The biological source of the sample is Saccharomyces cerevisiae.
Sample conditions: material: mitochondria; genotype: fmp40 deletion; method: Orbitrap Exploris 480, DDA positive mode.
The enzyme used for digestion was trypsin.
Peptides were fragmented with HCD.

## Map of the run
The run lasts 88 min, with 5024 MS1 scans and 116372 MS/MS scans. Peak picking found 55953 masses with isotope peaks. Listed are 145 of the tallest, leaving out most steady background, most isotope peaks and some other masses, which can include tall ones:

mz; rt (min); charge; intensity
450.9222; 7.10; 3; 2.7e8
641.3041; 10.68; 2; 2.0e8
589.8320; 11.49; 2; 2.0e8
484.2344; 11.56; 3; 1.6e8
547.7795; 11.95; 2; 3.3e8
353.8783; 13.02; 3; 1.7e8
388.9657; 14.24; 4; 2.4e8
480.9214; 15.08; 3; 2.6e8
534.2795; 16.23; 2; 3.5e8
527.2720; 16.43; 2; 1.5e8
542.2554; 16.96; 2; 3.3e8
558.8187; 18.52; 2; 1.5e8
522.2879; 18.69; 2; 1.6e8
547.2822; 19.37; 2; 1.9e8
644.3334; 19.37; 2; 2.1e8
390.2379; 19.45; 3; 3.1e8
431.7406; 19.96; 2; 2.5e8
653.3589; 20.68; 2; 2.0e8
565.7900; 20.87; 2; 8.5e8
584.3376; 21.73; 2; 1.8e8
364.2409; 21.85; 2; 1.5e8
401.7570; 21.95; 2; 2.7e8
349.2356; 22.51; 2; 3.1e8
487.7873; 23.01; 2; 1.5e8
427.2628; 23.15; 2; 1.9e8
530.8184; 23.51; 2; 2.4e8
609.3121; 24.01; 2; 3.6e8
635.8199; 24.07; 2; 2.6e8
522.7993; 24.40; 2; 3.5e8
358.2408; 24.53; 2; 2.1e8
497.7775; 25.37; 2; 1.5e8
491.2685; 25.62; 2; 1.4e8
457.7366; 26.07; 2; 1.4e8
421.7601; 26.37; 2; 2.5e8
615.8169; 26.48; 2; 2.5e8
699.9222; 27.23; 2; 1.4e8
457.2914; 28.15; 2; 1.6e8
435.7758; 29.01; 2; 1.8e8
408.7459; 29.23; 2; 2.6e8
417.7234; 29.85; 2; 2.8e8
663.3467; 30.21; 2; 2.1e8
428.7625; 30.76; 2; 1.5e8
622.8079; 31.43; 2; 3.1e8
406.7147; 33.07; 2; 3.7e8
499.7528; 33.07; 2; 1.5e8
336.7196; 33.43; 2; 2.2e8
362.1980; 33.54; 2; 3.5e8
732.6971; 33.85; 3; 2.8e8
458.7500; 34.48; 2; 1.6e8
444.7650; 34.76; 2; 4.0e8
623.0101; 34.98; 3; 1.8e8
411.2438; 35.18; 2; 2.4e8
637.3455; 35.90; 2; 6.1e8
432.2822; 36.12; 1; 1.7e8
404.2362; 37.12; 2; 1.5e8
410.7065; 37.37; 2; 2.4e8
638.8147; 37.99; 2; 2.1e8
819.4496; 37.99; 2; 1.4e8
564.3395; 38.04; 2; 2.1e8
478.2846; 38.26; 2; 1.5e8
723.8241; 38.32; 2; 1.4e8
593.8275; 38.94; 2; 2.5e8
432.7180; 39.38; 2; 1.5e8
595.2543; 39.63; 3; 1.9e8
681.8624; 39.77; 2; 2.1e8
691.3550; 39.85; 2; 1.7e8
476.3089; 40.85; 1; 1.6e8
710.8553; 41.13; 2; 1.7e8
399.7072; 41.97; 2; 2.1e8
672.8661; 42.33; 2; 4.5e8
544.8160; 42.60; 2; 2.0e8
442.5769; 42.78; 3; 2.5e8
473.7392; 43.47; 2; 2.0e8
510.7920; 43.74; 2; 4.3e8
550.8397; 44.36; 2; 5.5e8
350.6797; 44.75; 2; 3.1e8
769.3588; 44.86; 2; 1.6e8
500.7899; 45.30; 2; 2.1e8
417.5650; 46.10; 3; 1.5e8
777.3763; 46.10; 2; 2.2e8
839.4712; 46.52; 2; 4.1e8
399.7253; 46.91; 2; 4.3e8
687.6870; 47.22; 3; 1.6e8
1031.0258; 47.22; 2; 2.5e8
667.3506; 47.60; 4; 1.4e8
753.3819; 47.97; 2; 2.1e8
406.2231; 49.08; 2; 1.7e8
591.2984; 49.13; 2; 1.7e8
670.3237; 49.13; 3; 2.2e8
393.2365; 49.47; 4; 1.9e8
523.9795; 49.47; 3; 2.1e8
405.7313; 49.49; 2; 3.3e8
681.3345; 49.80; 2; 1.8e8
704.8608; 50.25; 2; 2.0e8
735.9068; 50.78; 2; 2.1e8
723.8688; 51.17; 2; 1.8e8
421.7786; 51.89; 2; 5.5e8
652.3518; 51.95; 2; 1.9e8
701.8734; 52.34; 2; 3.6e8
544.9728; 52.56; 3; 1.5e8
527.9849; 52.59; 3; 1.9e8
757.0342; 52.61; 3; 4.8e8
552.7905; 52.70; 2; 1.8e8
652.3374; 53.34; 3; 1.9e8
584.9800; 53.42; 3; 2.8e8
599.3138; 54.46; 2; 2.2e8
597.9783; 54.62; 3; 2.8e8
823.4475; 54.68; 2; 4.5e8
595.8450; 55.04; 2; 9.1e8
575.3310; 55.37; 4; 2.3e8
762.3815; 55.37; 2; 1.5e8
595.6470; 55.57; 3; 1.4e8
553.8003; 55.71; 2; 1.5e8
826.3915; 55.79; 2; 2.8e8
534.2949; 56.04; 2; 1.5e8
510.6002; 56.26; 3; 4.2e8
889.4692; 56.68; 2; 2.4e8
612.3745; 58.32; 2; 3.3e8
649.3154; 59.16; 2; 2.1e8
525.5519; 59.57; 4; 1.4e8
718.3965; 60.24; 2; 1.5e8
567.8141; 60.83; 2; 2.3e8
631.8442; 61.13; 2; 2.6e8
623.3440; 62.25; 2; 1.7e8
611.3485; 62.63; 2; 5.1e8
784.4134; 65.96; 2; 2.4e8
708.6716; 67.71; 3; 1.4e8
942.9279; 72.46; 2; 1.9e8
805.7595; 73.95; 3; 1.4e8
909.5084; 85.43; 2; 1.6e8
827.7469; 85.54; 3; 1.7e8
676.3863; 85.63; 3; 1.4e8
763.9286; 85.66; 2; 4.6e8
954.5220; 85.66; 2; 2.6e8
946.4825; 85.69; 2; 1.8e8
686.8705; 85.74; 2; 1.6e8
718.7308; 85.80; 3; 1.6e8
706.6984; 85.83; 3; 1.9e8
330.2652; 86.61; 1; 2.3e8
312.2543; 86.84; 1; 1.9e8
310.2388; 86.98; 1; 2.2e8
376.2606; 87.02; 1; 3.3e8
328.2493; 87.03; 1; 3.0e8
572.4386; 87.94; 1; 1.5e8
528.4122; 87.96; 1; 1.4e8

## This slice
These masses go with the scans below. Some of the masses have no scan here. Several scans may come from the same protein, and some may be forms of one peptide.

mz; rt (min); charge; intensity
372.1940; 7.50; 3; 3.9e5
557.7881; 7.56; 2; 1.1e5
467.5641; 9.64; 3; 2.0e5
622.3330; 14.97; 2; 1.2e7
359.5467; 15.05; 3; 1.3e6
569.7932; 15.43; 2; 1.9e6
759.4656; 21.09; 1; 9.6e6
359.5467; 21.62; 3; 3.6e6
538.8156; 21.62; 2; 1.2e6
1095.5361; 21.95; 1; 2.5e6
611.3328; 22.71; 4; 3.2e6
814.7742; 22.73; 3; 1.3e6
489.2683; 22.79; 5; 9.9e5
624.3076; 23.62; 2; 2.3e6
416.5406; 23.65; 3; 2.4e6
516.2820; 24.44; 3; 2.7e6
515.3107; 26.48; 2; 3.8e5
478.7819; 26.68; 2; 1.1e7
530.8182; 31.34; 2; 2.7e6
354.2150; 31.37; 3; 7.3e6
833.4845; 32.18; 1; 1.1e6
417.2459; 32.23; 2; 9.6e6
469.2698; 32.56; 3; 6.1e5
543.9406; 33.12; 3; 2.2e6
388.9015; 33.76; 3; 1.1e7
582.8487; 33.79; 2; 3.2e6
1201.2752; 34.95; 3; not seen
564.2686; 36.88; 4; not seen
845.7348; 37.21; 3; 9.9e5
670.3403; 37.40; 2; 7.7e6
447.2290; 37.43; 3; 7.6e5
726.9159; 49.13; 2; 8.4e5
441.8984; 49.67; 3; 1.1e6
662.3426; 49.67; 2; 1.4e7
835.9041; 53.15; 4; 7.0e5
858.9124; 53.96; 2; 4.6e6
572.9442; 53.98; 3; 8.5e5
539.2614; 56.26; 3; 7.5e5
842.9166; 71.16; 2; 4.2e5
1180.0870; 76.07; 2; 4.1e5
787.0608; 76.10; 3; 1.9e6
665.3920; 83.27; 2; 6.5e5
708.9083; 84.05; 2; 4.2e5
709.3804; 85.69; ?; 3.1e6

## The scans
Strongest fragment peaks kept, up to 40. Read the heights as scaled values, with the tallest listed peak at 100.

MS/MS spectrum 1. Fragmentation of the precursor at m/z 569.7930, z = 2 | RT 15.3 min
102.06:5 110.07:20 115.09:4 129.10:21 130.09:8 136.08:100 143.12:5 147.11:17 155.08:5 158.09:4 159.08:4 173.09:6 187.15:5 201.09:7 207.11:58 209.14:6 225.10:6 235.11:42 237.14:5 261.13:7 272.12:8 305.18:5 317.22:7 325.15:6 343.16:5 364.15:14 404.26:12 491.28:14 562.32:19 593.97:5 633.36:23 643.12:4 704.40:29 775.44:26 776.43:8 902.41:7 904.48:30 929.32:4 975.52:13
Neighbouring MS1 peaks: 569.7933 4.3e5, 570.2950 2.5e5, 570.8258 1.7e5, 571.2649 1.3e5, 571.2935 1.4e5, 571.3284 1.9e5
Likeliest peptide: YAEAAAASSGLK (confidence 99%)
Protein: ATP synthase subunit delta, mitochondrial (ATP16, Q12165)
Marked peaks:
- immonium E, 102.06
- y1-H2O, 129.10
- y1-NH3, 130.09
- immonium Y, 136.08
- y1, 147.11
- int(AS), 159.08
- int(AE-CO), 173.09
- int(AE), 201.09
- a2, 207.11
- b2, 235.11
- int(AEA), 272.12
- y3, 317.22
- int(AEAA), 343.16
- b3, 364.15
- y4, 404.26
- y5, 491.28
- y6, 562.32
- y7, 633.36
- y8, 704.40
- y9, 775.44
- y10, 904.48
- y11, 975.52

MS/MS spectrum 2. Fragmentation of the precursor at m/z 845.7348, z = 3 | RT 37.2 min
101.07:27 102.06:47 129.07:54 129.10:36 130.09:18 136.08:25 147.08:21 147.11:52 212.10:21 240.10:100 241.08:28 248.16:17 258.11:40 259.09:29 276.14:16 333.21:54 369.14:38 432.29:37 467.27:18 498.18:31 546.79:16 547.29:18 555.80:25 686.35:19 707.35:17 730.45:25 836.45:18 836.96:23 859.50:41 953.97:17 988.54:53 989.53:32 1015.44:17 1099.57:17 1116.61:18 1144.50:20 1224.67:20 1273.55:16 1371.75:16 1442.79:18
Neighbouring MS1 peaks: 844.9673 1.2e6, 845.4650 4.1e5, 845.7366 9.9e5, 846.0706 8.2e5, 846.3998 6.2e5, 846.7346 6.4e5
Likeliest peptide: EQEEIM[Oxidation]KEEEQQEENAIVSVK (confidence 90%)
Protein: LETM1 domain-containing protein YLH47, mitochondrial (YLH47, Q06493)
Marked peaks:
- immonium Q, 101.07
- a1, 102.06
- y1-H2O, 129.10
- y1-NH3, 130.09
- y1, 147.11
- b2-H2O, 240.10
- b2-NH3, 241.08
- b2, 258.11
- int(M[Oxidation]K), 276.14
- y3, 333.21
- b3-H2O, 369.14
- y4, 432.29
- b4-H2O, 498.18
- y7, 730.45
- y8, 859.50
- y16²⁺, 953.97
- y9, 988.54
- b8-H2O, 1015.44
- y10-NH3, 1099.57
- y10, 1116.61
- b9-H2O, 1144.50
- b10-H2O, 1273.55

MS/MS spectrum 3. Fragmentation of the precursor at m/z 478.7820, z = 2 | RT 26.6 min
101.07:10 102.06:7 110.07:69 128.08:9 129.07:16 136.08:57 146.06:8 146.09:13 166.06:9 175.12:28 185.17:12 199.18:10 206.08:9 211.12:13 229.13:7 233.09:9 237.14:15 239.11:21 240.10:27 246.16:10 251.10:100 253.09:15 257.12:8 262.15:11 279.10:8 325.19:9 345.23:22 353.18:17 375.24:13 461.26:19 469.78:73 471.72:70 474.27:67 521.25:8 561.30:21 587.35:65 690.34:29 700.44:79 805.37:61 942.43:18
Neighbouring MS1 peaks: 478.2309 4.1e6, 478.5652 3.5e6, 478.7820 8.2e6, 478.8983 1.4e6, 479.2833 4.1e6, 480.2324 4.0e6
Likeliest peptide: QQLIEVAR (confidence 99%)
Protein: LETM1 domain-containing protein YLH47, mitochondrial (YLH47, Q06493)
Marked peaks:
- a1, 101.07
- immonium E, 102.06
- y1, 175.12
- a2, 229.13
- b2-H2O, 239.11
- b2-NH3, 240.10
- y2, 246.16
- b2, 257.12
- y3, 345.23
- b3-NH3, 353.18
- precursor-H2O²⁺, 469.78
- y4, 474.27
- y5, 587.35
- y6, 700.44
Further peaks fit a co-eluting peptide: DYLVHDEGEISR [z=3] - y2 262.15, b2 279.10, y3 375.24, y5 561.30, y6 690.34, y7 805.37, y8 942.43

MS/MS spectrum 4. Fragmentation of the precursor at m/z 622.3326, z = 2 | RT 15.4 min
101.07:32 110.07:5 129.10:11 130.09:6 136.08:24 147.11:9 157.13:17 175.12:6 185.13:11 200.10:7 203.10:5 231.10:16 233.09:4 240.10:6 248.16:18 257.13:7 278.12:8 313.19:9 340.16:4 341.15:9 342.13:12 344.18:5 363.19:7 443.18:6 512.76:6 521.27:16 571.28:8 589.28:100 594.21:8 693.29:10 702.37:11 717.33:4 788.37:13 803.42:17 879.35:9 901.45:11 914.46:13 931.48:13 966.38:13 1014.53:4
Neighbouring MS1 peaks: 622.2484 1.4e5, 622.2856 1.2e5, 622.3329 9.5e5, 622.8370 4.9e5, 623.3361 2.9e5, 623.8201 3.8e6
Likeliest peptide: LAQQTIPEDTK (confidence 99%)
Protein: Small ribosomal subunit protein uS5m (MRPS5, P33759)
Marked peaks:
- immonium Q, 101.07
- y1-H2O, 129.10
- y1-NH3, 130.09
- y1, 147.11
- a2, 157.13
- b2, 185.13
- int(AQ), 200.10
- y2, 248.16
- int(QQ), 257.13
- b3, 313.19
- y3, 363.19
- int(PEDT), 443.18
- y9-H2O²⁺, 521.27
- y5-H2O, 571.28
- y5, 589.28
- y6, 702.37
- y7, 803.42
- y8-NH3, 914.46
- y8, 931.48
Further peaks fit a co-eluting peptide: TEILANEQGNR [z=2] - y1 175.12, b2 231.10, b3 344.18, y6 717.33, y7 788.37, y8 901.45

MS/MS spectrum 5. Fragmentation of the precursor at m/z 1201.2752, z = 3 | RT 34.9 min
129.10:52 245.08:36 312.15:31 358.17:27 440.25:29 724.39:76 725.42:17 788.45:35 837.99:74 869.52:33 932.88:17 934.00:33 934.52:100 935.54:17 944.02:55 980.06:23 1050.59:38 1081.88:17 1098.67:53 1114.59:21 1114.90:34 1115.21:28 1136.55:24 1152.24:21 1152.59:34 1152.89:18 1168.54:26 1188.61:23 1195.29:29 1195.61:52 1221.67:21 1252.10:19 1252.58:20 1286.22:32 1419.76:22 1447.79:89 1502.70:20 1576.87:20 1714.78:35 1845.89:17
Likeliest peptide: DELSLDDQDKNIDAAAPDVKPHDTKPIGEAAAIK at M+1 (confidence 75%); DELSLDDQDKN[Deamidated]IDAAAPDVKPHDTKPIGEAAAIK (confidence 5%); DELSLDDQ[Deamidated]DKNIDAAAPDVKPHDTKPIGEAAAIK (confidence 5%)
Protein: LETM1 domain-containing protein YLH47, mitochondrial (YLH47, Q06493)
Marked peaks (best match):
- y1-H2O, 129.10
- b2, 245.08
- b3, 358.17
- y14²⁺, 724.39
- y15²⁺, 788.45
- y16²⁺, 837.99
- y9, 869.52
- y18²⁺, 944.02
- y21²⁺, 1050.59
- y11, 1098.67
- precursor-NH3³⁺, 1195.29
- y24²⁺, 1221.67
- b23²⁺, 1252.10
- y14, 1447.79
- b16, 1714.78

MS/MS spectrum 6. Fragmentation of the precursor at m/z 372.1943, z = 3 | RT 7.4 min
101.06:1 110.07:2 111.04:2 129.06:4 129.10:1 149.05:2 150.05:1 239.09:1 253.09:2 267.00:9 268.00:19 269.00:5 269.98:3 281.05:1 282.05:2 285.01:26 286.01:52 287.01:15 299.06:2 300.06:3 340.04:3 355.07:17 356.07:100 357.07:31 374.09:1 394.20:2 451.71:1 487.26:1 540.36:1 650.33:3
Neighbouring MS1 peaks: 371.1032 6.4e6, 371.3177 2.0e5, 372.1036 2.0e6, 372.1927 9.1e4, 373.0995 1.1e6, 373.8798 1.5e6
Likeliest peptide: VIDHYTNPR (confidence 90%)
Protein: Iron sulfur cluster assembly protein 2, mitochondrial (ISU2, Q12056)
Marked peaks:
- immonium H, 110.07
- y6²⁺, 394.20
- y7²⁺, 451.71
- y4, 487.26
- y5, 650.33

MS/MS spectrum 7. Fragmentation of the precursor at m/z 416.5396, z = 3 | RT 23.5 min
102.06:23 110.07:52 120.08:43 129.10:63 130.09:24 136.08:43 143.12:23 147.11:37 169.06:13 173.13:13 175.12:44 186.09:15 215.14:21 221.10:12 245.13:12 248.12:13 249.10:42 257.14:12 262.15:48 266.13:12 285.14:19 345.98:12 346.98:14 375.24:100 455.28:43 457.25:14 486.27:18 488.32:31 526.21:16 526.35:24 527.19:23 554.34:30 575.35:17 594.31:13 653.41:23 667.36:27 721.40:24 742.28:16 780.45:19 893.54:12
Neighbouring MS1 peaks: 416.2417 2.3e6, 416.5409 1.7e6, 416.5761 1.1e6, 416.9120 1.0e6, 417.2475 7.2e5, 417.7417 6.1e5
Likeliest peptide: QHYDESLLSR (confidence 99%)
Protein: Small ribosomal subunit protein uS5m (MRPS5, P33759)
Marked peaks:
- immonium E, 102.06
- immonium H, 110.07
- immonium Y, 136.08
- y1, 175.12
- y2-NH3, 245.13
- b2-H2O, 248.12
- b2-NH3, 249.10
- y2, 262.15
- b2, 266.13
- y3, 375.24
- y4, 488.32
- b4-H2O, 526.21
- b4-NH3, 527.19
- y5, 575.35
- b6-H2O, 742.28

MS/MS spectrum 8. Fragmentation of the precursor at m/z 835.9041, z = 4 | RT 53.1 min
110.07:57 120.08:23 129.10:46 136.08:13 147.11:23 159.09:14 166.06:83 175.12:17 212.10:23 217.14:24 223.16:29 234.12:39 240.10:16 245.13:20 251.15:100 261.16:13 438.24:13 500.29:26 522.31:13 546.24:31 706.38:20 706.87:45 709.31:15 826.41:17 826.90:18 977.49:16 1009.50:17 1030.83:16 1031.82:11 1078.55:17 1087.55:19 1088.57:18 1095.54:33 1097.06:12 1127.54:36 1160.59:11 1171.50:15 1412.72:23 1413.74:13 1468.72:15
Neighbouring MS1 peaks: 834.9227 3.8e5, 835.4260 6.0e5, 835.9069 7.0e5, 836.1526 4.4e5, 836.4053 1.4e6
Likeliest peptide: IHPFWDYKPGM[Oxidation]PHLHAQEENNNFSIFR (confidence 60%)
Protein: Small ribosomal subunit protein uS5m (MRPS5, P33759), if the peptide is right
Marked peaks:
- immonium H, 110.07
- immonium F, 120.08
- immonium Y, 136.08
- immonium W, 159.09
- y1, 175.12
- a2, 223.16
- b2, 251.15
- y4, 522.31
- y25³⁺, 1030.83
- b8, 1087.55
- y19-CH4SO²⁺, 1095.54
- y19²⁺, 1127.54
- y12, 1468.72

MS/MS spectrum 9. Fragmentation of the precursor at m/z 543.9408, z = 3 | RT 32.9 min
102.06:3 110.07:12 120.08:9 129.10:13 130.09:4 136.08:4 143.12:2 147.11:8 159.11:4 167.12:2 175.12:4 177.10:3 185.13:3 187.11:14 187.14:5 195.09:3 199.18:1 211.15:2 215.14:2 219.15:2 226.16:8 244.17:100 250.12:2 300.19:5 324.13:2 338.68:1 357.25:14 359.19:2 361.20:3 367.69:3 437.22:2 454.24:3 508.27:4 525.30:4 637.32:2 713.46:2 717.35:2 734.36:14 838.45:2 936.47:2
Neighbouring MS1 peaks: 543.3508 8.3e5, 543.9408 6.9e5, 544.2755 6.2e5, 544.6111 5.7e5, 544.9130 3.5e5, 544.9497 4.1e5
Likeliest peptide: HGELKETTPEFWR (confidence 99%)
Protein: Sideroflexin FSF1 (FSF1, Q12029)
Marked peaks:
- immonium E, 102.06
- immonium H, 110.07
- immonium F, 120.08
- y1, 175.12
- b2, 195.09
- b3, 324.13
- b6-H2O²⁺, 338.68
- int(KET), 359.19
- y2, 361.20
- y5²⁺, 367.69
- b4, 437.22
- y3, 508.27
- y4, 637.32
- y5, 734.36
- y7, 936.47

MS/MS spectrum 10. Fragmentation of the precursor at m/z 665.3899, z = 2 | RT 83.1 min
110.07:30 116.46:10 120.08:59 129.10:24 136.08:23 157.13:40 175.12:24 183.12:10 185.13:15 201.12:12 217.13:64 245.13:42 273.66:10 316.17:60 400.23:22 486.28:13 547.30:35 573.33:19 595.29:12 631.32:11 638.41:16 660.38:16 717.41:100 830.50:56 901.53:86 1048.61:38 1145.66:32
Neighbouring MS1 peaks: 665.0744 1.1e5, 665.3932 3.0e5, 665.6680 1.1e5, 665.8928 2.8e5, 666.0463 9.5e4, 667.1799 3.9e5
Likeliest peptide: ALPFALGIFPQR (confidence 99%)
Protein: Sideroflexin FSF1 (FSF1, Q12029)
Marked peaks:
- immonium F, 120.08
- a2, 157.13
- y1, 175.12
- b2, 185.13
- int(PF-CO), 217.13
- int(PF), 245.13
- int(PFA), 316.17
- y3, 400.23
- int(IFPQ), 486.28
- y4, 547.30
- y10²⁺, 573.33
- y5, 660.38
- y6, 717.41
- y7, 830.50
- y8, 901.53
- y9, 1048.61
- y10, 1145.66

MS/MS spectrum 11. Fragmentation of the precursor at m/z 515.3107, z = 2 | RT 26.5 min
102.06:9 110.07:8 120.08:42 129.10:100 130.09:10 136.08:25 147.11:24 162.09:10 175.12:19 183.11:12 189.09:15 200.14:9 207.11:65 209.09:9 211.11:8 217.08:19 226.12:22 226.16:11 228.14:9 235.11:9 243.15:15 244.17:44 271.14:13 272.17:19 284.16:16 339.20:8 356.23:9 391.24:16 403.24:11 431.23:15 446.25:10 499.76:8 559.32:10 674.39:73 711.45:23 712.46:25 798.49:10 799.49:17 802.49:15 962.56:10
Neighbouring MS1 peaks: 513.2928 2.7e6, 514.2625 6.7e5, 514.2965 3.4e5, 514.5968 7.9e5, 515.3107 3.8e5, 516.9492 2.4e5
Likeliest peptide: LNKPSVFPK (confidence 99%)
Protein: Large ribosomal subunit protein mL60 (MRPL31, P14063)
Marked peaks:
- immonium F, 120.08
- y1-H2O, 129.10
- y1-NH3, 130.09
- y1, 147.11
- a2, 200.14
- b2-NH3, 211.11
- y2-H2O, 226.16
- b2, 228.14
- y2, 244.17
- int(PSV), 284.16
- b3-NH3, 339.20
- b3, 356.23
- y3, 391.24
- y5-H2O, 559.32
- y6, 674.39
- y7, 802.49

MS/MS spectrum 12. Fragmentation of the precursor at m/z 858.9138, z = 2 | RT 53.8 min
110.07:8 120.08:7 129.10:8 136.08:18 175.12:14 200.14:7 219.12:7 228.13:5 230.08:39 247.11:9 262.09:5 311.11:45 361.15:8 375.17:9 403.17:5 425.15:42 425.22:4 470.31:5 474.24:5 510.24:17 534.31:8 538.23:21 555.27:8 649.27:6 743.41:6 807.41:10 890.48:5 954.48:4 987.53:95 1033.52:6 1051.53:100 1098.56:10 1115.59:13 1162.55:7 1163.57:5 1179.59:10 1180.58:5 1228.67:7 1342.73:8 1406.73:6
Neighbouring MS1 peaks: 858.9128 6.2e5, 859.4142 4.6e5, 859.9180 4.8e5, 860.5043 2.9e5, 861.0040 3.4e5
Likeliest peptide: YM[Oxidation]NLQPFGTDVM[Oxidation]LR (confidence 99%)
Protein: LETM1 domain-containing protein YLH47, mitochondrial (YLH47, Q06493)
Marked peaks:
- immonium F, 120.08
- immonium Y, 136.08
- y1, 175.12
- int(NL-CO), 200.14
- int(NL), 228.13
- b2-CH4SO, 247.11
- int(M[Oxidation]N), 262.09
- b2, 311.11
- b3-CH4SO, 361.15
- int(M[Oxidation]NL), 375.17
- b3, 425.15
- y4-CH4SO, 470.31
- b4-CH4SO, 474.24
- a4, 510.24
- y4, 534.31
- b4, 538.23
- b5-NH3, 649.27
- y7-CH4SO, 743.41
- y7, 807.41
- y8-CH4SO, 890.48
- y8, 954.48
- y9-CH4SO, 987.53
- y9-H2O, 1033.52
- y9, 1051.53
- y10-CH4SO, 1115.59
- y10-NH3, 1162.55
- y10, 1179.59
- y11-CH4SO, 1228.67
- y12-CH4SO, 1342.73
- y12, 1406.73

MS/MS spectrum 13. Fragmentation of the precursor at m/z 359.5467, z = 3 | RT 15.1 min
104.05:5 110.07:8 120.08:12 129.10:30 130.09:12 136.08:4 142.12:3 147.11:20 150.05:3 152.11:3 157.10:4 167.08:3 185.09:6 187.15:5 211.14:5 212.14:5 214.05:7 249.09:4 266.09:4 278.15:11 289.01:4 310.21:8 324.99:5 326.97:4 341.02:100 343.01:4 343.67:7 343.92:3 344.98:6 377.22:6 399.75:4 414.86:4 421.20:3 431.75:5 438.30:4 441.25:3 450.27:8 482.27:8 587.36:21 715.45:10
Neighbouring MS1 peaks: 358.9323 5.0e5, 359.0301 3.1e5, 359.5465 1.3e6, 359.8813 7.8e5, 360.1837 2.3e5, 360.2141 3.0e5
Likeliest peptide: LTM[Oxidation]KPLVMK (confidence 99%)
Protein: Small ribosomal subunit protein uS5m (MRPS5, P33759)
Marked peaks:
- immonium M, 104.05
- y1-H2O, 129.10
- y1-NH3, 130.09
- y1, 147.11
- a2, 187.15
- y2, 278.15
- int(PLV), 310.21
- y3, 377.22
- y7-CH4SO²⁺, 399.75
- y7²⁺, 431.75
- int(PLVM), 441.25
- y8-CH4SO²⁺, 450.27
- y8²⁺, 482.27
- y5, 587.36
- y6, 715.45

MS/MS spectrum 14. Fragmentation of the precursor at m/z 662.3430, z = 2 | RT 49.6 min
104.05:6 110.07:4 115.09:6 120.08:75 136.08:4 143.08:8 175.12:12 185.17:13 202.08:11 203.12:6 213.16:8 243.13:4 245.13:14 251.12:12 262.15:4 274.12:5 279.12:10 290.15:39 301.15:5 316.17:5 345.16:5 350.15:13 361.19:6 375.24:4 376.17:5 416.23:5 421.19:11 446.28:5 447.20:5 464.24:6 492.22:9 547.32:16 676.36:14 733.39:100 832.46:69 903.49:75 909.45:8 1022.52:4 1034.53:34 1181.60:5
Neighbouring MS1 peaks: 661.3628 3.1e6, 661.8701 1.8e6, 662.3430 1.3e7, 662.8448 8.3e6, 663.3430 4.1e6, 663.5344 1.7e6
Likeliest peptide: AAFMAVGETALSR (confidence 99%)
Protein: Sideroflexin FSF1 (FSF1, Q12029)
Marked peaks:
- immonium M, 104.05
- a2, 115.09
- immonium F, 120.08
- b2, 143.08
- y1, 175.12
- y2-NH3, 245.13
- int(FM-CO), 251.12
- y2, 262.15
- int(FM), 279.12
- b3, 290.15
- int(AFM), 350.15
- y3, 375.24
- b4, 421.19
- y4, 446.28
- a5, 464.24
- b5, 492.22
- y5, 547.32
- y6, 676.36
- y7, 733.39
- y8, 832.46
- y9, 903.49
- y10, 1034.53
- y11, 1181.60

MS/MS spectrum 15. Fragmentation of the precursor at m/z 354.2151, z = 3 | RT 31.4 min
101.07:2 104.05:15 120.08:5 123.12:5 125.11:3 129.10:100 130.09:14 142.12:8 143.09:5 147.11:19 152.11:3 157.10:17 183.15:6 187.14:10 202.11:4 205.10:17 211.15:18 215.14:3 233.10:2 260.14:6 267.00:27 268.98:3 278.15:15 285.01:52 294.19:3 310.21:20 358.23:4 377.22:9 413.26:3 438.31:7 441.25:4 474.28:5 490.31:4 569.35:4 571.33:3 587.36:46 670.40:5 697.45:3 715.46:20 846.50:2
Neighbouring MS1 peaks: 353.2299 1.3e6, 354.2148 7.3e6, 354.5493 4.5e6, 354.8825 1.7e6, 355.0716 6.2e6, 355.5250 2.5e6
Relative to scan 13, the neutral mass is about 15.99 Da lighter. The peaks in common include scan 13's y1, y2, y3, y5 and y6.
Likeliest peptide: LTMKPLVMK (confidence 99%)
Protein: Small ribosomal subunit protein uS5m (MRPS5, P33759)
Marked peaks:
- immonium M, 104.05
- y1-H2O, 129.10
- y1-NH3, 130.09
- y1, 147.11
- a2, 187.14
- b2, 215.14
- y2-H2O, 260.14
- y2, 278.15
- y5²⁺, 294.19
- int(PLV), 310.21
- y6²⁺, 358.23
- y3, 377.22
- int(KPLV), 438.31
- int(PLVM), 441.25
- b4, 474.28
- y4, 490.31
- b5, 571.33
- y5, 587.36
- y6, 715.46
- y7, 846.50

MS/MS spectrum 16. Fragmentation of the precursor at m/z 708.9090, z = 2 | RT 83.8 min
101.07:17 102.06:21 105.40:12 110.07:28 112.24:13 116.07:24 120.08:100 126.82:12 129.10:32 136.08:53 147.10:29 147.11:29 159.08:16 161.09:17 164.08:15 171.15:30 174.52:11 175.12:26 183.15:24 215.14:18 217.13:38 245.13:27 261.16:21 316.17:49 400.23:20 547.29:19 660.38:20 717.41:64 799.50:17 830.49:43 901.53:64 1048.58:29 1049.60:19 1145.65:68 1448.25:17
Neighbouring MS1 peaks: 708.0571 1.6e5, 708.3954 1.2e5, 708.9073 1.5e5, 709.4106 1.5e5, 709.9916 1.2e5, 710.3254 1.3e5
Against scan 10, this peptide measures about 87.04 Da heavier. The peaks in common include that scan's y1, y3, y5, y6, y7, y8, y9 and y10.
Likeliest peptide: SALPFALGIFPQR (confidence 99%)
Protein: Sideroflexin FSF1 (FSF1, Q12029)
Marked peaks:
- immonium Q, 101.07
- immonium F, 120.08
- b2, 159.08
- y1, 175.12
- int(PF-CO), 217.13
- int(PF), 245.13
- int(IF), 261.16
- int(PFA), 316.17
- y3, 400.23
- y5, 660.38
- y6, 717.41
- y7, 830.49
- y8, 901.53
- y9, 1048.58
- y10, 1145.65

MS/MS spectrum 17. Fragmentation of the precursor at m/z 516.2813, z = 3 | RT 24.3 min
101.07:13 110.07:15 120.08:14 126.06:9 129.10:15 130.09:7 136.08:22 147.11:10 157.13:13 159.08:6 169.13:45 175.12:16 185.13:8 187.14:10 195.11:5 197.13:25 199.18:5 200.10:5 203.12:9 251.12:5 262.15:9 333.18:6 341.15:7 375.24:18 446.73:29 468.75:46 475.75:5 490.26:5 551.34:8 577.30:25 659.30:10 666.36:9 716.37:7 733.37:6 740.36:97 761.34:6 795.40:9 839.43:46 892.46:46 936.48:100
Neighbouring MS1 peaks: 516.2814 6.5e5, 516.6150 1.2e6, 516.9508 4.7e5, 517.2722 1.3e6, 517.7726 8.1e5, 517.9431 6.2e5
Against scan 4, this peptide measures about 303.17 Da heavier. Shared peaks include that scan's b2. Moved by the same mass: scan 4's y2 to 551.34 (y4 here), y3 to 666.36 (y5 here), y5 to 892.46 (y7 here).
Likeliest peptide: LAQQTIPEDTKFR (confidence 99%)
Protein: Small ribosomal subunit protein uS5m (MRPS5, P33759)
Marked peaks:
- immonium Q, 101.07
- immonium F, 120.08
- a2, 157.13
- y1, 175.12
- b2, 185.13
- y7²⁺, 446.73
- y4, 551.34
- y5, 666.36
- y6, 795.40
- y7, 892.46

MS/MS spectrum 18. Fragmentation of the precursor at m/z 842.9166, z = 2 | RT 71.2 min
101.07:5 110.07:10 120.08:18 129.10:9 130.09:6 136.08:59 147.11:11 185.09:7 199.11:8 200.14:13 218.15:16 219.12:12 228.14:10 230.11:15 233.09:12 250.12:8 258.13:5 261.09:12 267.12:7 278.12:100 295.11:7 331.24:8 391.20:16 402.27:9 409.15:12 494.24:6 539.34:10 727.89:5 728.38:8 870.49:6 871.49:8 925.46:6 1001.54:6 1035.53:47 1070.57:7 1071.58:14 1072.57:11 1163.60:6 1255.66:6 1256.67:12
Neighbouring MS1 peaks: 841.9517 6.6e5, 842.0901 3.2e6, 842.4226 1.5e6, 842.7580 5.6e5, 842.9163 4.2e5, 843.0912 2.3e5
Likeliest peptide: YMNLQPFGTDVMLR (confidence 90%)
Protein: LETM1 domain-containing protein YLH47, mitochondrial (YLH47, Q06493)
Marked peaks:
- immonium Q, 101.07
- immonium F, 120.08
- immonium Y, 136.08
- a2, 267.12
- b2, 295.11
- b3, 409.15
- y9, 1035.53
- y10, 1163.60
Further peaks fit a co-eluting peptide: YNIFATTSGGGPTGQAESIMHAIAK [z=3] - y1 147.11, y2 218.15, b2 278.12, y3 331.24, b3 391.20, y4 402.27, y8 870.49, y10 1070.57

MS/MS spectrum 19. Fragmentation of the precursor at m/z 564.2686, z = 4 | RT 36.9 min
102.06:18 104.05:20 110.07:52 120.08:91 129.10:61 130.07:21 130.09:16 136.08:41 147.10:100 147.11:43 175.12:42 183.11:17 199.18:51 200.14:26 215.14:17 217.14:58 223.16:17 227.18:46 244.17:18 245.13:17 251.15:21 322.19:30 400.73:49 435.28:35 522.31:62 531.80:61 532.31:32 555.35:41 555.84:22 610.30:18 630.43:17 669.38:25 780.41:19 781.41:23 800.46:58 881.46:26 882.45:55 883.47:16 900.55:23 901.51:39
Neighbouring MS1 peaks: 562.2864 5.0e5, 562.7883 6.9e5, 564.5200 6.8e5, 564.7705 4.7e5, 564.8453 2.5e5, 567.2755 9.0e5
Likeliest peptide: PGM[Oxidation]PHLHAQEENNNFSIFR (confidence 90%)
Protein: Small ribosomal subunit protein uS5m (MRPS5, P33759)
Marked peaks:
- immonium E, 102.06
- immonium M, 104.05
- immonium H, 110.07
- immonium F, 120.08
- y1, 175.12
- y2, 322.19
- y3, 435.28
- y4, 522.31
- y5, 669.38

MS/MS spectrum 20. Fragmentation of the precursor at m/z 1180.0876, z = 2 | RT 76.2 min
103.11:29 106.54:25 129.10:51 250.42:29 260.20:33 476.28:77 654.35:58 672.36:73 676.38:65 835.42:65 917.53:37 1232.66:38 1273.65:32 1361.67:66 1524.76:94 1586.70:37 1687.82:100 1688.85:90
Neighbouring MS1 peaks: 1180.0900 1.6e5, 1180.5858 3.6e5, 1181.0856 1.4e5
Likeliest peptide: KDDLSIYYEDAEQLSLSELK (confidence 90%)
Protein: LETM1 domain-containing protein YLH47, mitochondrial (YLH47, Q06493)
Marked peaks:
- y1-H2O, 129.10
- y2, 260.20
- y4, 476.28
- b6-H2O, 654.35
- b6, 672.36
- y6, 676.38
- b7, 835.42
- y8, 917.53
- y12, 1361.67
- y13, 1524.76
- y14, 1687.82

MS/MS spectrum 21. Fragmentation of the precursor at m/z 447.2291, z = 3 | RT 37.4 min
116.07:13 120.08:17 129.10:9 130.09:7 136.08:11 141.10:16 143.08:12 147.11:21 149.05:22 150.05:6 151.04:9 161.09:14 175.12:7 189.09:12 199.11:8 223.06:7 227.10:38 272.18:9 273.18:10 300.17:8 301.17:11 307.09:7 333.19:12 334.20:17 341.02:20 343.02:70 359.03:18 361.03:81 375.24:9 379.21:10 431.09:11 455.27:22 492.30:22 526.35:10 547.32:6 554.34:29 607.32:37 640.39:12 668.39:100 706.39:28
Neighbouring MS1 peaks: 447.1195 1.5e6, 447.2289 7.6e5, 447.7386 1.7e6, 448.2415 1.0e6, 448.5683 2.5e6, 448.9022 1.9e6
Relative to scan 14, the neutral mass is about 15.99 Da heavier. Shared peaks include scan 14's b2, y1, y3 and y5.
Likeliest peptide: AAFM[Oxidation]AVGETALSR (confidence 90%)
Protein: Sideroflexin FSF1 (FSF1, Q12029)
Marked peaks:
- immonium F, 120.08
- b2, 143.08
- y1, 175.12
- y3, 375.24
- y5, 547.32

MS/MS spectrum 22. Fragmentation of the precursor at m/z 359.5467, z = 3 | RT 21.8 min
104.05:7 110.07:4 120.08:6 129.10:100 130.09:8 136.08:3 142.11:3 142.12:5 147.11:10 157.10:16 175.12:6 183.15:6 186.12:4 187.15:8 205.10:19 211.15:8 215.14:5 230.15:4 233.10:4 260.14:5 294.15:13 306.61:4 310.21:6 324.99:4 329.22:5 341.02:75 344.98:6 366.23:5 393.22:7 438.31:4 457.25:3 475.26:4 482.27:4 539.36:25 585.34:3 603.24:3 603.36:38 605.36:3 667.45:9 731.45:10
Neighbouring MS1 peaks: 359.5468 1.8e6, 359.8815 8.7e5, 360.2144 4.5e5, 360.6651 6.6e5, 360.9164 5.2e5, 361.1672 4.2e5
Compared with scan 15, this peptide measures about 15.99 Da heavier. The peaks in common include scan 15's b2 and y1. Shifted by that mass, divided by the ion's charge: scan 15's y2 to 294.15, y3 to 393.22, y5 to 603.36, y6 to 731.45, y6²⁺ to 366.23.
Likeliest peptide: LTMKPLVM[Oxidation]K (confidence 99%)
Protein: Small ribosomal subunit protein uS5m (MRPS5, P33759)
Marked peaks:
- immonium M, 104.05
- y1-H2O, 129.10
- y1-NH3, 130.09
- y1, 147.11
- a2, 187.15
- b2, 215.14
- y2-CH4SO, 230.15
- y2, 294.15
- int(PLV), 310.21
- y3-CH4SO, 329.22
- y6²⁺, 366.23
- y3, 393.22
- int(KPLV), 438.31
- b4-NH3, 457.25
- y8²⁺, 482.27
- y5-CH4SO, 539.36
- y5, 603.36
- y6-CH4SO, 667.45
- y6, 731.45

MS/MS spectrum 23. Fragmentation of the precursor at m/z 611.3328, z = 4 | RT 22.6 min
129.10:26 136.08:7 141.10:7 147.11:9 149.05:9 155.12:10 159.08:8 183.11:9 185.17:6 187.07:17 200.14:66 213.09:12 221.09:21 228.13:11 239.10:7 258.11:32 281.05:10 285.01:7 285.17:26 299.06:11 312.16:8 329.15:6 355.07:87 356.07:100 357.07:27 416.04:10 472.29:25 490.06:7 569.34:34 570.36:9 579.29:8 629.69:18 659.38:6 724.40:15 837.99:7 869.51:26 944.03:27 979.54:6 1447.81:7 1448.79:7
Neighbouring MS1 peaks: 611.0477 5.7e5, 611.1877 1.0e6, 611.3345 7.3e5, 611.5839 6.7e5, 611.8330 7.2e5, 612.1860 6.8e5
Likeliest peptide: NIDAAAPDVKPHDTKPIGEAAAIK (confidence 90%)
Protein: LETM1 domain-containing protein YLH47, mitochondrial (YLH47, Q06493)
Marked peaks:
- y1-H2O, 129.10
- y1, 147.11
- a2, 200.14
- b2, 228.13
- int(DAA), 258.11
- int(PDV), 312.16
- int(DAAA), 329.15
- int(PHDTK), 579.29
- y18³⁺, 629.69
- y7, 659.38
- y14²⁺, 724.40
- y16²⁺, 837.99
- y9, 869.51
- y18²⁺, 944.03
- y19²⁺, 979.54
- y14, 1447.81

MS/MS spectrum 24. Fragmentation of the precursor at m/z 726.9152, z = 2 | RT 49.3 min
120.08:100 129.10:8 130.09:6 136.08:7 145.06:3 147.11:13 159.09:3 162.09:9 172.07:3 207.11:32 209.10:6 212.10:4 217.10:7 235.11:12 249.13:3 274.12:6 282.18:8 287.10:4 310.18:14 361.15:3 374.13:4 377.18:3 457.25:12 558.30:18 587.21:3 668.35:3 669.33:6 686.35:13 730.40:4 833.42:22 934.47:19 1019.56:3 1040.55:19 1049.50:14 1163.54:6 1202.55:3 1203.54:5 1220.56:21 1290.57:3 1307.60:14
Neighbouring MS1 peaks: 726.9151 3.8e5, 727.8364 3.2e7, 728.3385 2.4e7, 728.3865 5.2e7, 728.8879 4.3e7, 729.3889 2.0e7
Likeliest peptide: LSVIPNVGPSSINR (confidence 60%)
Protein: Required for respiratory growth protein 8, mitochondrial (RRG8, Q06109), if the peptide is right
Marked peaks:
- b3-H2O, 282.18
- y5-H2O, 558.30
- y7, 730.40
- y10, 1040.55
Further peaks fit a co-eluting peptide: FSGNDTFQTFYK [z=2] - y1 147.11, b2 235.11, y2 310.18, y3 457.25, y5 686.35, y6 833.42, y7 934.47, y8 1049.50, y9 1163.54, y10 1220.56, y11 1307.60

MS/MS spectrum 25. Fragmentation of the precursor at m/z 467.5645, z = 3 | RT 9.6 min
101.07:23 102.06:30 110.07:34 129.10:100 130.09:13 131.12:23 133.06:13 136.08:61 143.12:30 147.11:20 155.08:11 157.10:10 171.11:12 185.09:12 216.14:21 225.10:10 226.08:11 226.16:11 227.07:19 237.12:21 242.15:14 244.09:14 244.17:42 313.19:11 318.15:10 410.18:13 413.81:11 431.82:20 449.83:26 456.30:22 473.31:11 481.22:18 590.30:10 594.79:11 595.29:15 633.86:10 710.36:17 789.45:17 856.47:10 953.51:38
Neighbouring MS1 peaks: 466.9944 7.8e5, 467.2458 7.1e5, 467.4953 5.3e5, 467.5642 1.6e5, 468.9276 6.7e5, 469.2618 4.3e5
Likeliest peptide: GLTYQEAM[Oxidation]ESKK (confidence 60%)
Protein: Large ribosomal subunit protein mL60 (MRPL31, P14063), if the peptide is right
Marked peaks:
- immonium Q, 101.07
- immonium E, 102.06
- y1-H2O, 129.10
- y1-NH3, 130.09
- immonium Y, 136.08
- a2, 143.12
- y1, 147.11
- b2, 171.11
- a3, 244.17

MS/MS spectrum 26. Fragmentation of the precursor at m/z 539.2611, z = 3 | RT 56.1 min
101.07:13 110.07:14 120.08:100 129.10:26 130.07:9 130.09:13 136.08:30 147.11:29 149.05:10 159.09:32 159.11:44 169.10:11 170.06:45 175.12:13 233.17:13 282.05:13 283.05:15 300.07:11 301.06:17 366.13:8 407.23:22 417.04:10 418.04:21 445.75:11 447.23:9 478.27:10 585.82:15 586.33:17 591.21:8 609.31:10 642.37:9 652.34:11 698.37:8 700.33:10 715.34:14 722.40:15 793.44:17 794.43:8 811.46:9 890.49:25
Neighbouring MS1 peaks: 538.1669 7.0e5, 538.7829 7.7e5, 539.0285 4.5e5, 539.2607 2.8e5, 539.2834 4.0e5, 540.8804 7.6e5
Likeliest peptide: SVDVEPSVLYSNLR plus a calcium ion in place of two protons (+37.947 Da), site not determined (confidence 30%); WPDNGSNFQIFYK (confidence 10%)
Protein: LETM1 domain-containing protein YLH47, mitochondrial (YLH47, Q06493), if the peptide is right
Marked peaks (best match):
- immonium Y, 136.08
- a2, 159.11
- b2-H2O, 169.10
- y1, 175.12
- y5, 652.34
- y12²⁺, 715.34

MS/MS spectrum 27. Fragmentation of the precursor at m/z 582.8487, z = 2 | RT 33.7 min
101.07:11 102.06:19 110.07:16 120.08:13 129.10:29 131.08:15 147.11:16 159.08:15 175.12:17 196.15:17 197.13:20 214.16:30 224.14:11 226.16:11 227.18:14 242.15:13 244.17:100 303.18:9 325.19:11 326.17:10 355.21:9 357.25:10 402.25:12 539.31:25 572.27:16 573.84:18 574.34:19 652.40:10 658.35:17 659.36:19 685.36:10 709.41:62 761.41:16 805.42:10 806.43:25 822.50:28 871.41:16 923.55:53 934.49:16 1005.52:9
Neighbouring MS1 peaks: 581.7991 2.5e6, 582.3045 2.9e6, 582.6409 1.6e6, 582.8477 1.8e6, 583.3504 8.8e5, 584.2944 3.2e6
Likeliest peptide: QLTLGLHVQR (confidence 99%)
Protein: Large ribosomal subunit protein mL60 (MRPL31, P14063)
Marked peaks:
- a1, 101.07
- immonium H, 110.07
- y1, 175.12
- a2, 214.16
- b2-H2O, 224.14
- b2, 242.15
- y2, 303.18
- b3-H2O, 325.19
- b3-NH3, 326.17
- y6²⁺, 355.21
- y3, 402.25
- y4, 539.31
- precursor-H2O²⁺, 573.84
- precursor-H2O²⁺+i, 574.34
- y5, 652.40
- y6, 709.41
- y7, 822.50
- y8, 923.55

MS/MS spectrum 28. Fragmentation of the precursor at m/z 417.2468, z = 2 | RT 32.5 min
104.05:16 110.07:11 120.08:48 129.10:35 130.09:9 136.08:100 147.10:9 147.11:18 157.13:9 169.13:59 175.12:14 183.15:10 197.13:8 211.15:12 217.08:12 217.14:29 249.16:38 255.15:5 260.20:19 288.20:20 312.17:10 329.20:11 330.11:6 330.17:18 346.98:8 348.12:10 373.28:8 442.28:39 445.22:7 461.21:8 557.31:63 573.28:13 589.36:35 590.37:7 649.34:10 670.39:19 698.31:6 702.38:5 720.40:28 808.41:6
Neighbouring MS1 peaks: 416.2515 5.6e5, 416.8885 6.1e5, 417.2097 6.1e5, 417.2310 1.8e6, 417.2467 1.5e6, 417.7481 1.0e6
Likeliest peptide: LMSEIIK (confidence 99%)
Protein: LETM1 domain-containing protein YLH47, mitochondrial (YLH47, Q06493)
Marked peaks:
- immonium M, 104.05
- y1-H2O, 129.10
- y1-NH3, 130.09
- y1, 147.11
- a2, 217.14
- y2, 260.20
- int(MSE-H2O), 330.11
- int(SEI), 330.17
- int(MSE), 348.12
- y3, 373.28
- b4, 461.21
- y5, 589.36
- y6-H2O, 702.38
- y6, 720.40
Further peaks fit a co-eluting peptide: YLDIGPR [z=2] - y1 175.12, y3 329.20, y4 442.28, y5 557.31, y6 670.39

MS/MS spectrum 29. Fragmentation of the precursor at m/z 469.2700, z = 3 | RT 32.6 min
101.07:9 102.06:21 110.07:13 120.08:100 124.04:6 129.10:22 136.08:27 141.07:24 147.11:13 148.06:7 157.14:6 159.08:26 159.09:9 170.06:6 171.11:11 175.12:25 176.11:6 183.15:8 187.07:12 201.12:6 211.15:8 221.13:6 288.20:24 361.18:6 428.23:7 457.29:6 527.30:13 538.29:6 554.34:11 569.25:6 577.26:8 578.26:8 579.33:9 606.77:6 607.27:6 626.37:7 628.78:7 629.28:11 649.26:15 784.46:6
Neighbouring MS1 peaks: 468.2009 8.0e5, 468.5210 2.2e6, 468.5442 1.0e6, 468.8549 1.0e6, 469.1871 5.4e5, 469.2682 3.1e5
Likeliest peptide: TPPIEIQVVSHGK at M+1 (confidence 90%)
Protein: Required for respiratory growth protein 8, mitochondrial (RRG8, Q06109)
Marked peaks:
- immonium Q, 101.07
- immonium E, 102.06
- immonium H, 110.07
- y1-H2O, 129.10
- y1, 147.11
- a2, 171.11
- y4, 428.23
- y5, 527.30
- b5, 538.29
- y6, 626.37

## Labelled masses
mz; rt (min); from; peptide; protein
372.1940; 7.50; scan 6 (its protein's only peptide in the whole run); VIDHYTNPR; ISU2 (rests on one peptide)
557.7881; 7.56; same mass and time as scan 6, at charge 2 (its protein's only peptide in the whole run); VIDHYTNPR; ISU2 (rests on one peptide)
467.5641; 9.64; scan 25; GLTYQEAM[Oxidation]ESKK (uncertain); MRPL31, if the peptide is right
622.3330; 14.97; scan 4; LAQQTIPEDTK; MRPS5
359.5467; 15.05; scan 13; LTM[Oxidation]KPLVMK; MRPS5
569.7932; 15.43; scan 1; YAEAAAASSGLK; ATP16
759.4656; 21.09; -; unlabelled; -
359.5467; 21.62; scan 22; LTMKPLVM[Oxidation]K; MRPS5
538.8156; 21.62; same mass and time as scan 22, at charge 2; LTMKPLVM[Oxidation]K; MRPS5
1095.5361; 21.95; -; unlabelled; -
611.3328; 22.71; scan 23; NIDAAAPDVKPHDTKPIGEAAAIK; YLH47
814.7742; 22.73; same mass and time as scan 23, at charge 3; NIDAAAPDVKPHDTKPIGEAAAIK; YLH47
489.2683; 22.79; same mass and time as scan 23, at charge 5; NIDAAAPDVKPHDTKPIGEAAAIK; YLH47
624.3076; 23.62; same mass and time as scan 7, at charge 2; QHYDESLLSR; MRPS5
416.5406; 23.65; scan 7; QHYDESLLSR; MRPS5
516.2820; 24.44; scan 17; LAQQTIPEDTKFR; MRPS5
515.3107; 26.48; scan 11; LNKPSVFPK; MRPL31
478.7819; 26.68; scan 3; QQLIEVAR; YLH47
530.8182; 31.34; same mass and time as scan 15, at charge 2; LTMKPLVMK; MRPS5
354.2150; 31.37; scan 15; LTMKPLVMK; MRPS5
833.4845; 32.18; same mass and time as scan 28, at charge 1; LMSEIIK; YLH47
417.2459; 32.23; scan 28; LMSEIIK; YLH47
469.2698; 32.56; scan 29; TPPIEIQVVSHGK at M+1; RRG8
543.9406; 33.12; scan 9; HGELKETTPEFWR; FSF1
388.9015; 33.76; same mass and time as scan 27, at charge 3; QLTLGLHVQR; MRPL31
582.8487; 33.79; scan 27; QLTLGLHVQR; MRPL31
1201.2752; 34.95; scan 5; DELSLDDQDKNIDAAAPDVKPHDTKPIGEAAAIK at M+1 (uncertain); YLH47
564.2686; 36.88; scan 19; PGM[Oxidation]PHLHAQEENNNFSIFR; MRPS5
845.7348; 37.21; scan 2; EQEEIM[Oxidation]KEEEQQEENAIVSVK; YLH47
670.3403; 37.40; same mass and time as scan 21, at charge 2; AAFM[Oxidation]AVGETALSR; FSF1
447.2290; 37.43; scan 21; AAFM[Oxidation]AVGETALSR; FSF1
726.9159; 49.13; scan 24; LSVIPNVGPSSINR (uncertain); RRG8, if the peptide is right
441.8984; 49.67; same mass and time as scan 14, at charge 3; AAFMAVGETALSR; FSF1
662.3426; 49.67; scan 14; AAFMAVGETALSR; FSF1
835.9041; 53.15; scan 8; IHPFWDYKPGM[Oxidation]PHLHAQEENNNFSIFR (uncertain); MRPS5, if the peptide is right
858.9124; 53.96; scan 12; YM[Oxidation]NLQPFGTDVM[Oxidation]LR; YLH47
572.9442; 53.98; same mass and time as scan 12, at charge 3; YM[Oxidation]NLQPFGTDVM[Oxidation]LR; YLH47
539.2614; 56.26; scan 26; SVDVEPSVLYSNLR and a calcium ion in place of two protons (+37.947 Da), position not fixed by the fragments (only a guess); YLH47, if the peptide is right
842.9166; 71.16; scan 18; YMNLQPFGTDVMLR; YLH47
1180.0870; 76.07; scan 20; KDDLSIYYEDAEQLSLSELK; YLH47
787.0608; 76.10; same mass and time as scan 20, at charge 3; KDDLSIYYEDAEQLSLSELK; YLH47
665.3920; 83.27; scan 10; ALPFALGIFPQR; FSF1
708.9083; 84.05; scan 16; SALPFALGIFPQR; FSF1
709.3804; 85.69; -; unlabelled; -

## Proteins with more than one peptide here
- Scans 2, 3, 5, 12, 18, 20, 23 and 28: 7 peptides of LETM1 domain-containing protein YLH47, mitochondrial (YLH47, Q06493). These scans cover residues 187-193, 229-236, 258-271, 283-302 and 398-452 of its 454 residues. Scan 26 may belong here too.
- Scans 4, 7, 13, 15, 17, 19 and 22: 5 peptides of Small ribosomal subunit protein uS5m (MRPS5, P33759). These scans cover residues 14-23, 35-47, 73-91 and 144-152 of its 307 residues. Scan 8 may belong here too.
- Scans 9, 10, 14, 16 and 21: 4 peptides of Sideroflexin FSF1 (FSF1, Q12029). These scans cover residues 56-68, 226-238 and 283-295 of its 327 residues.
- Scans 11 and 27: 2 peptides of Large ribosomal subunit protein mL60 (MRPL31, P14063). These scans cover residues 44-53 and 81-89 of its 131 residues. Scan 25 may belong here too.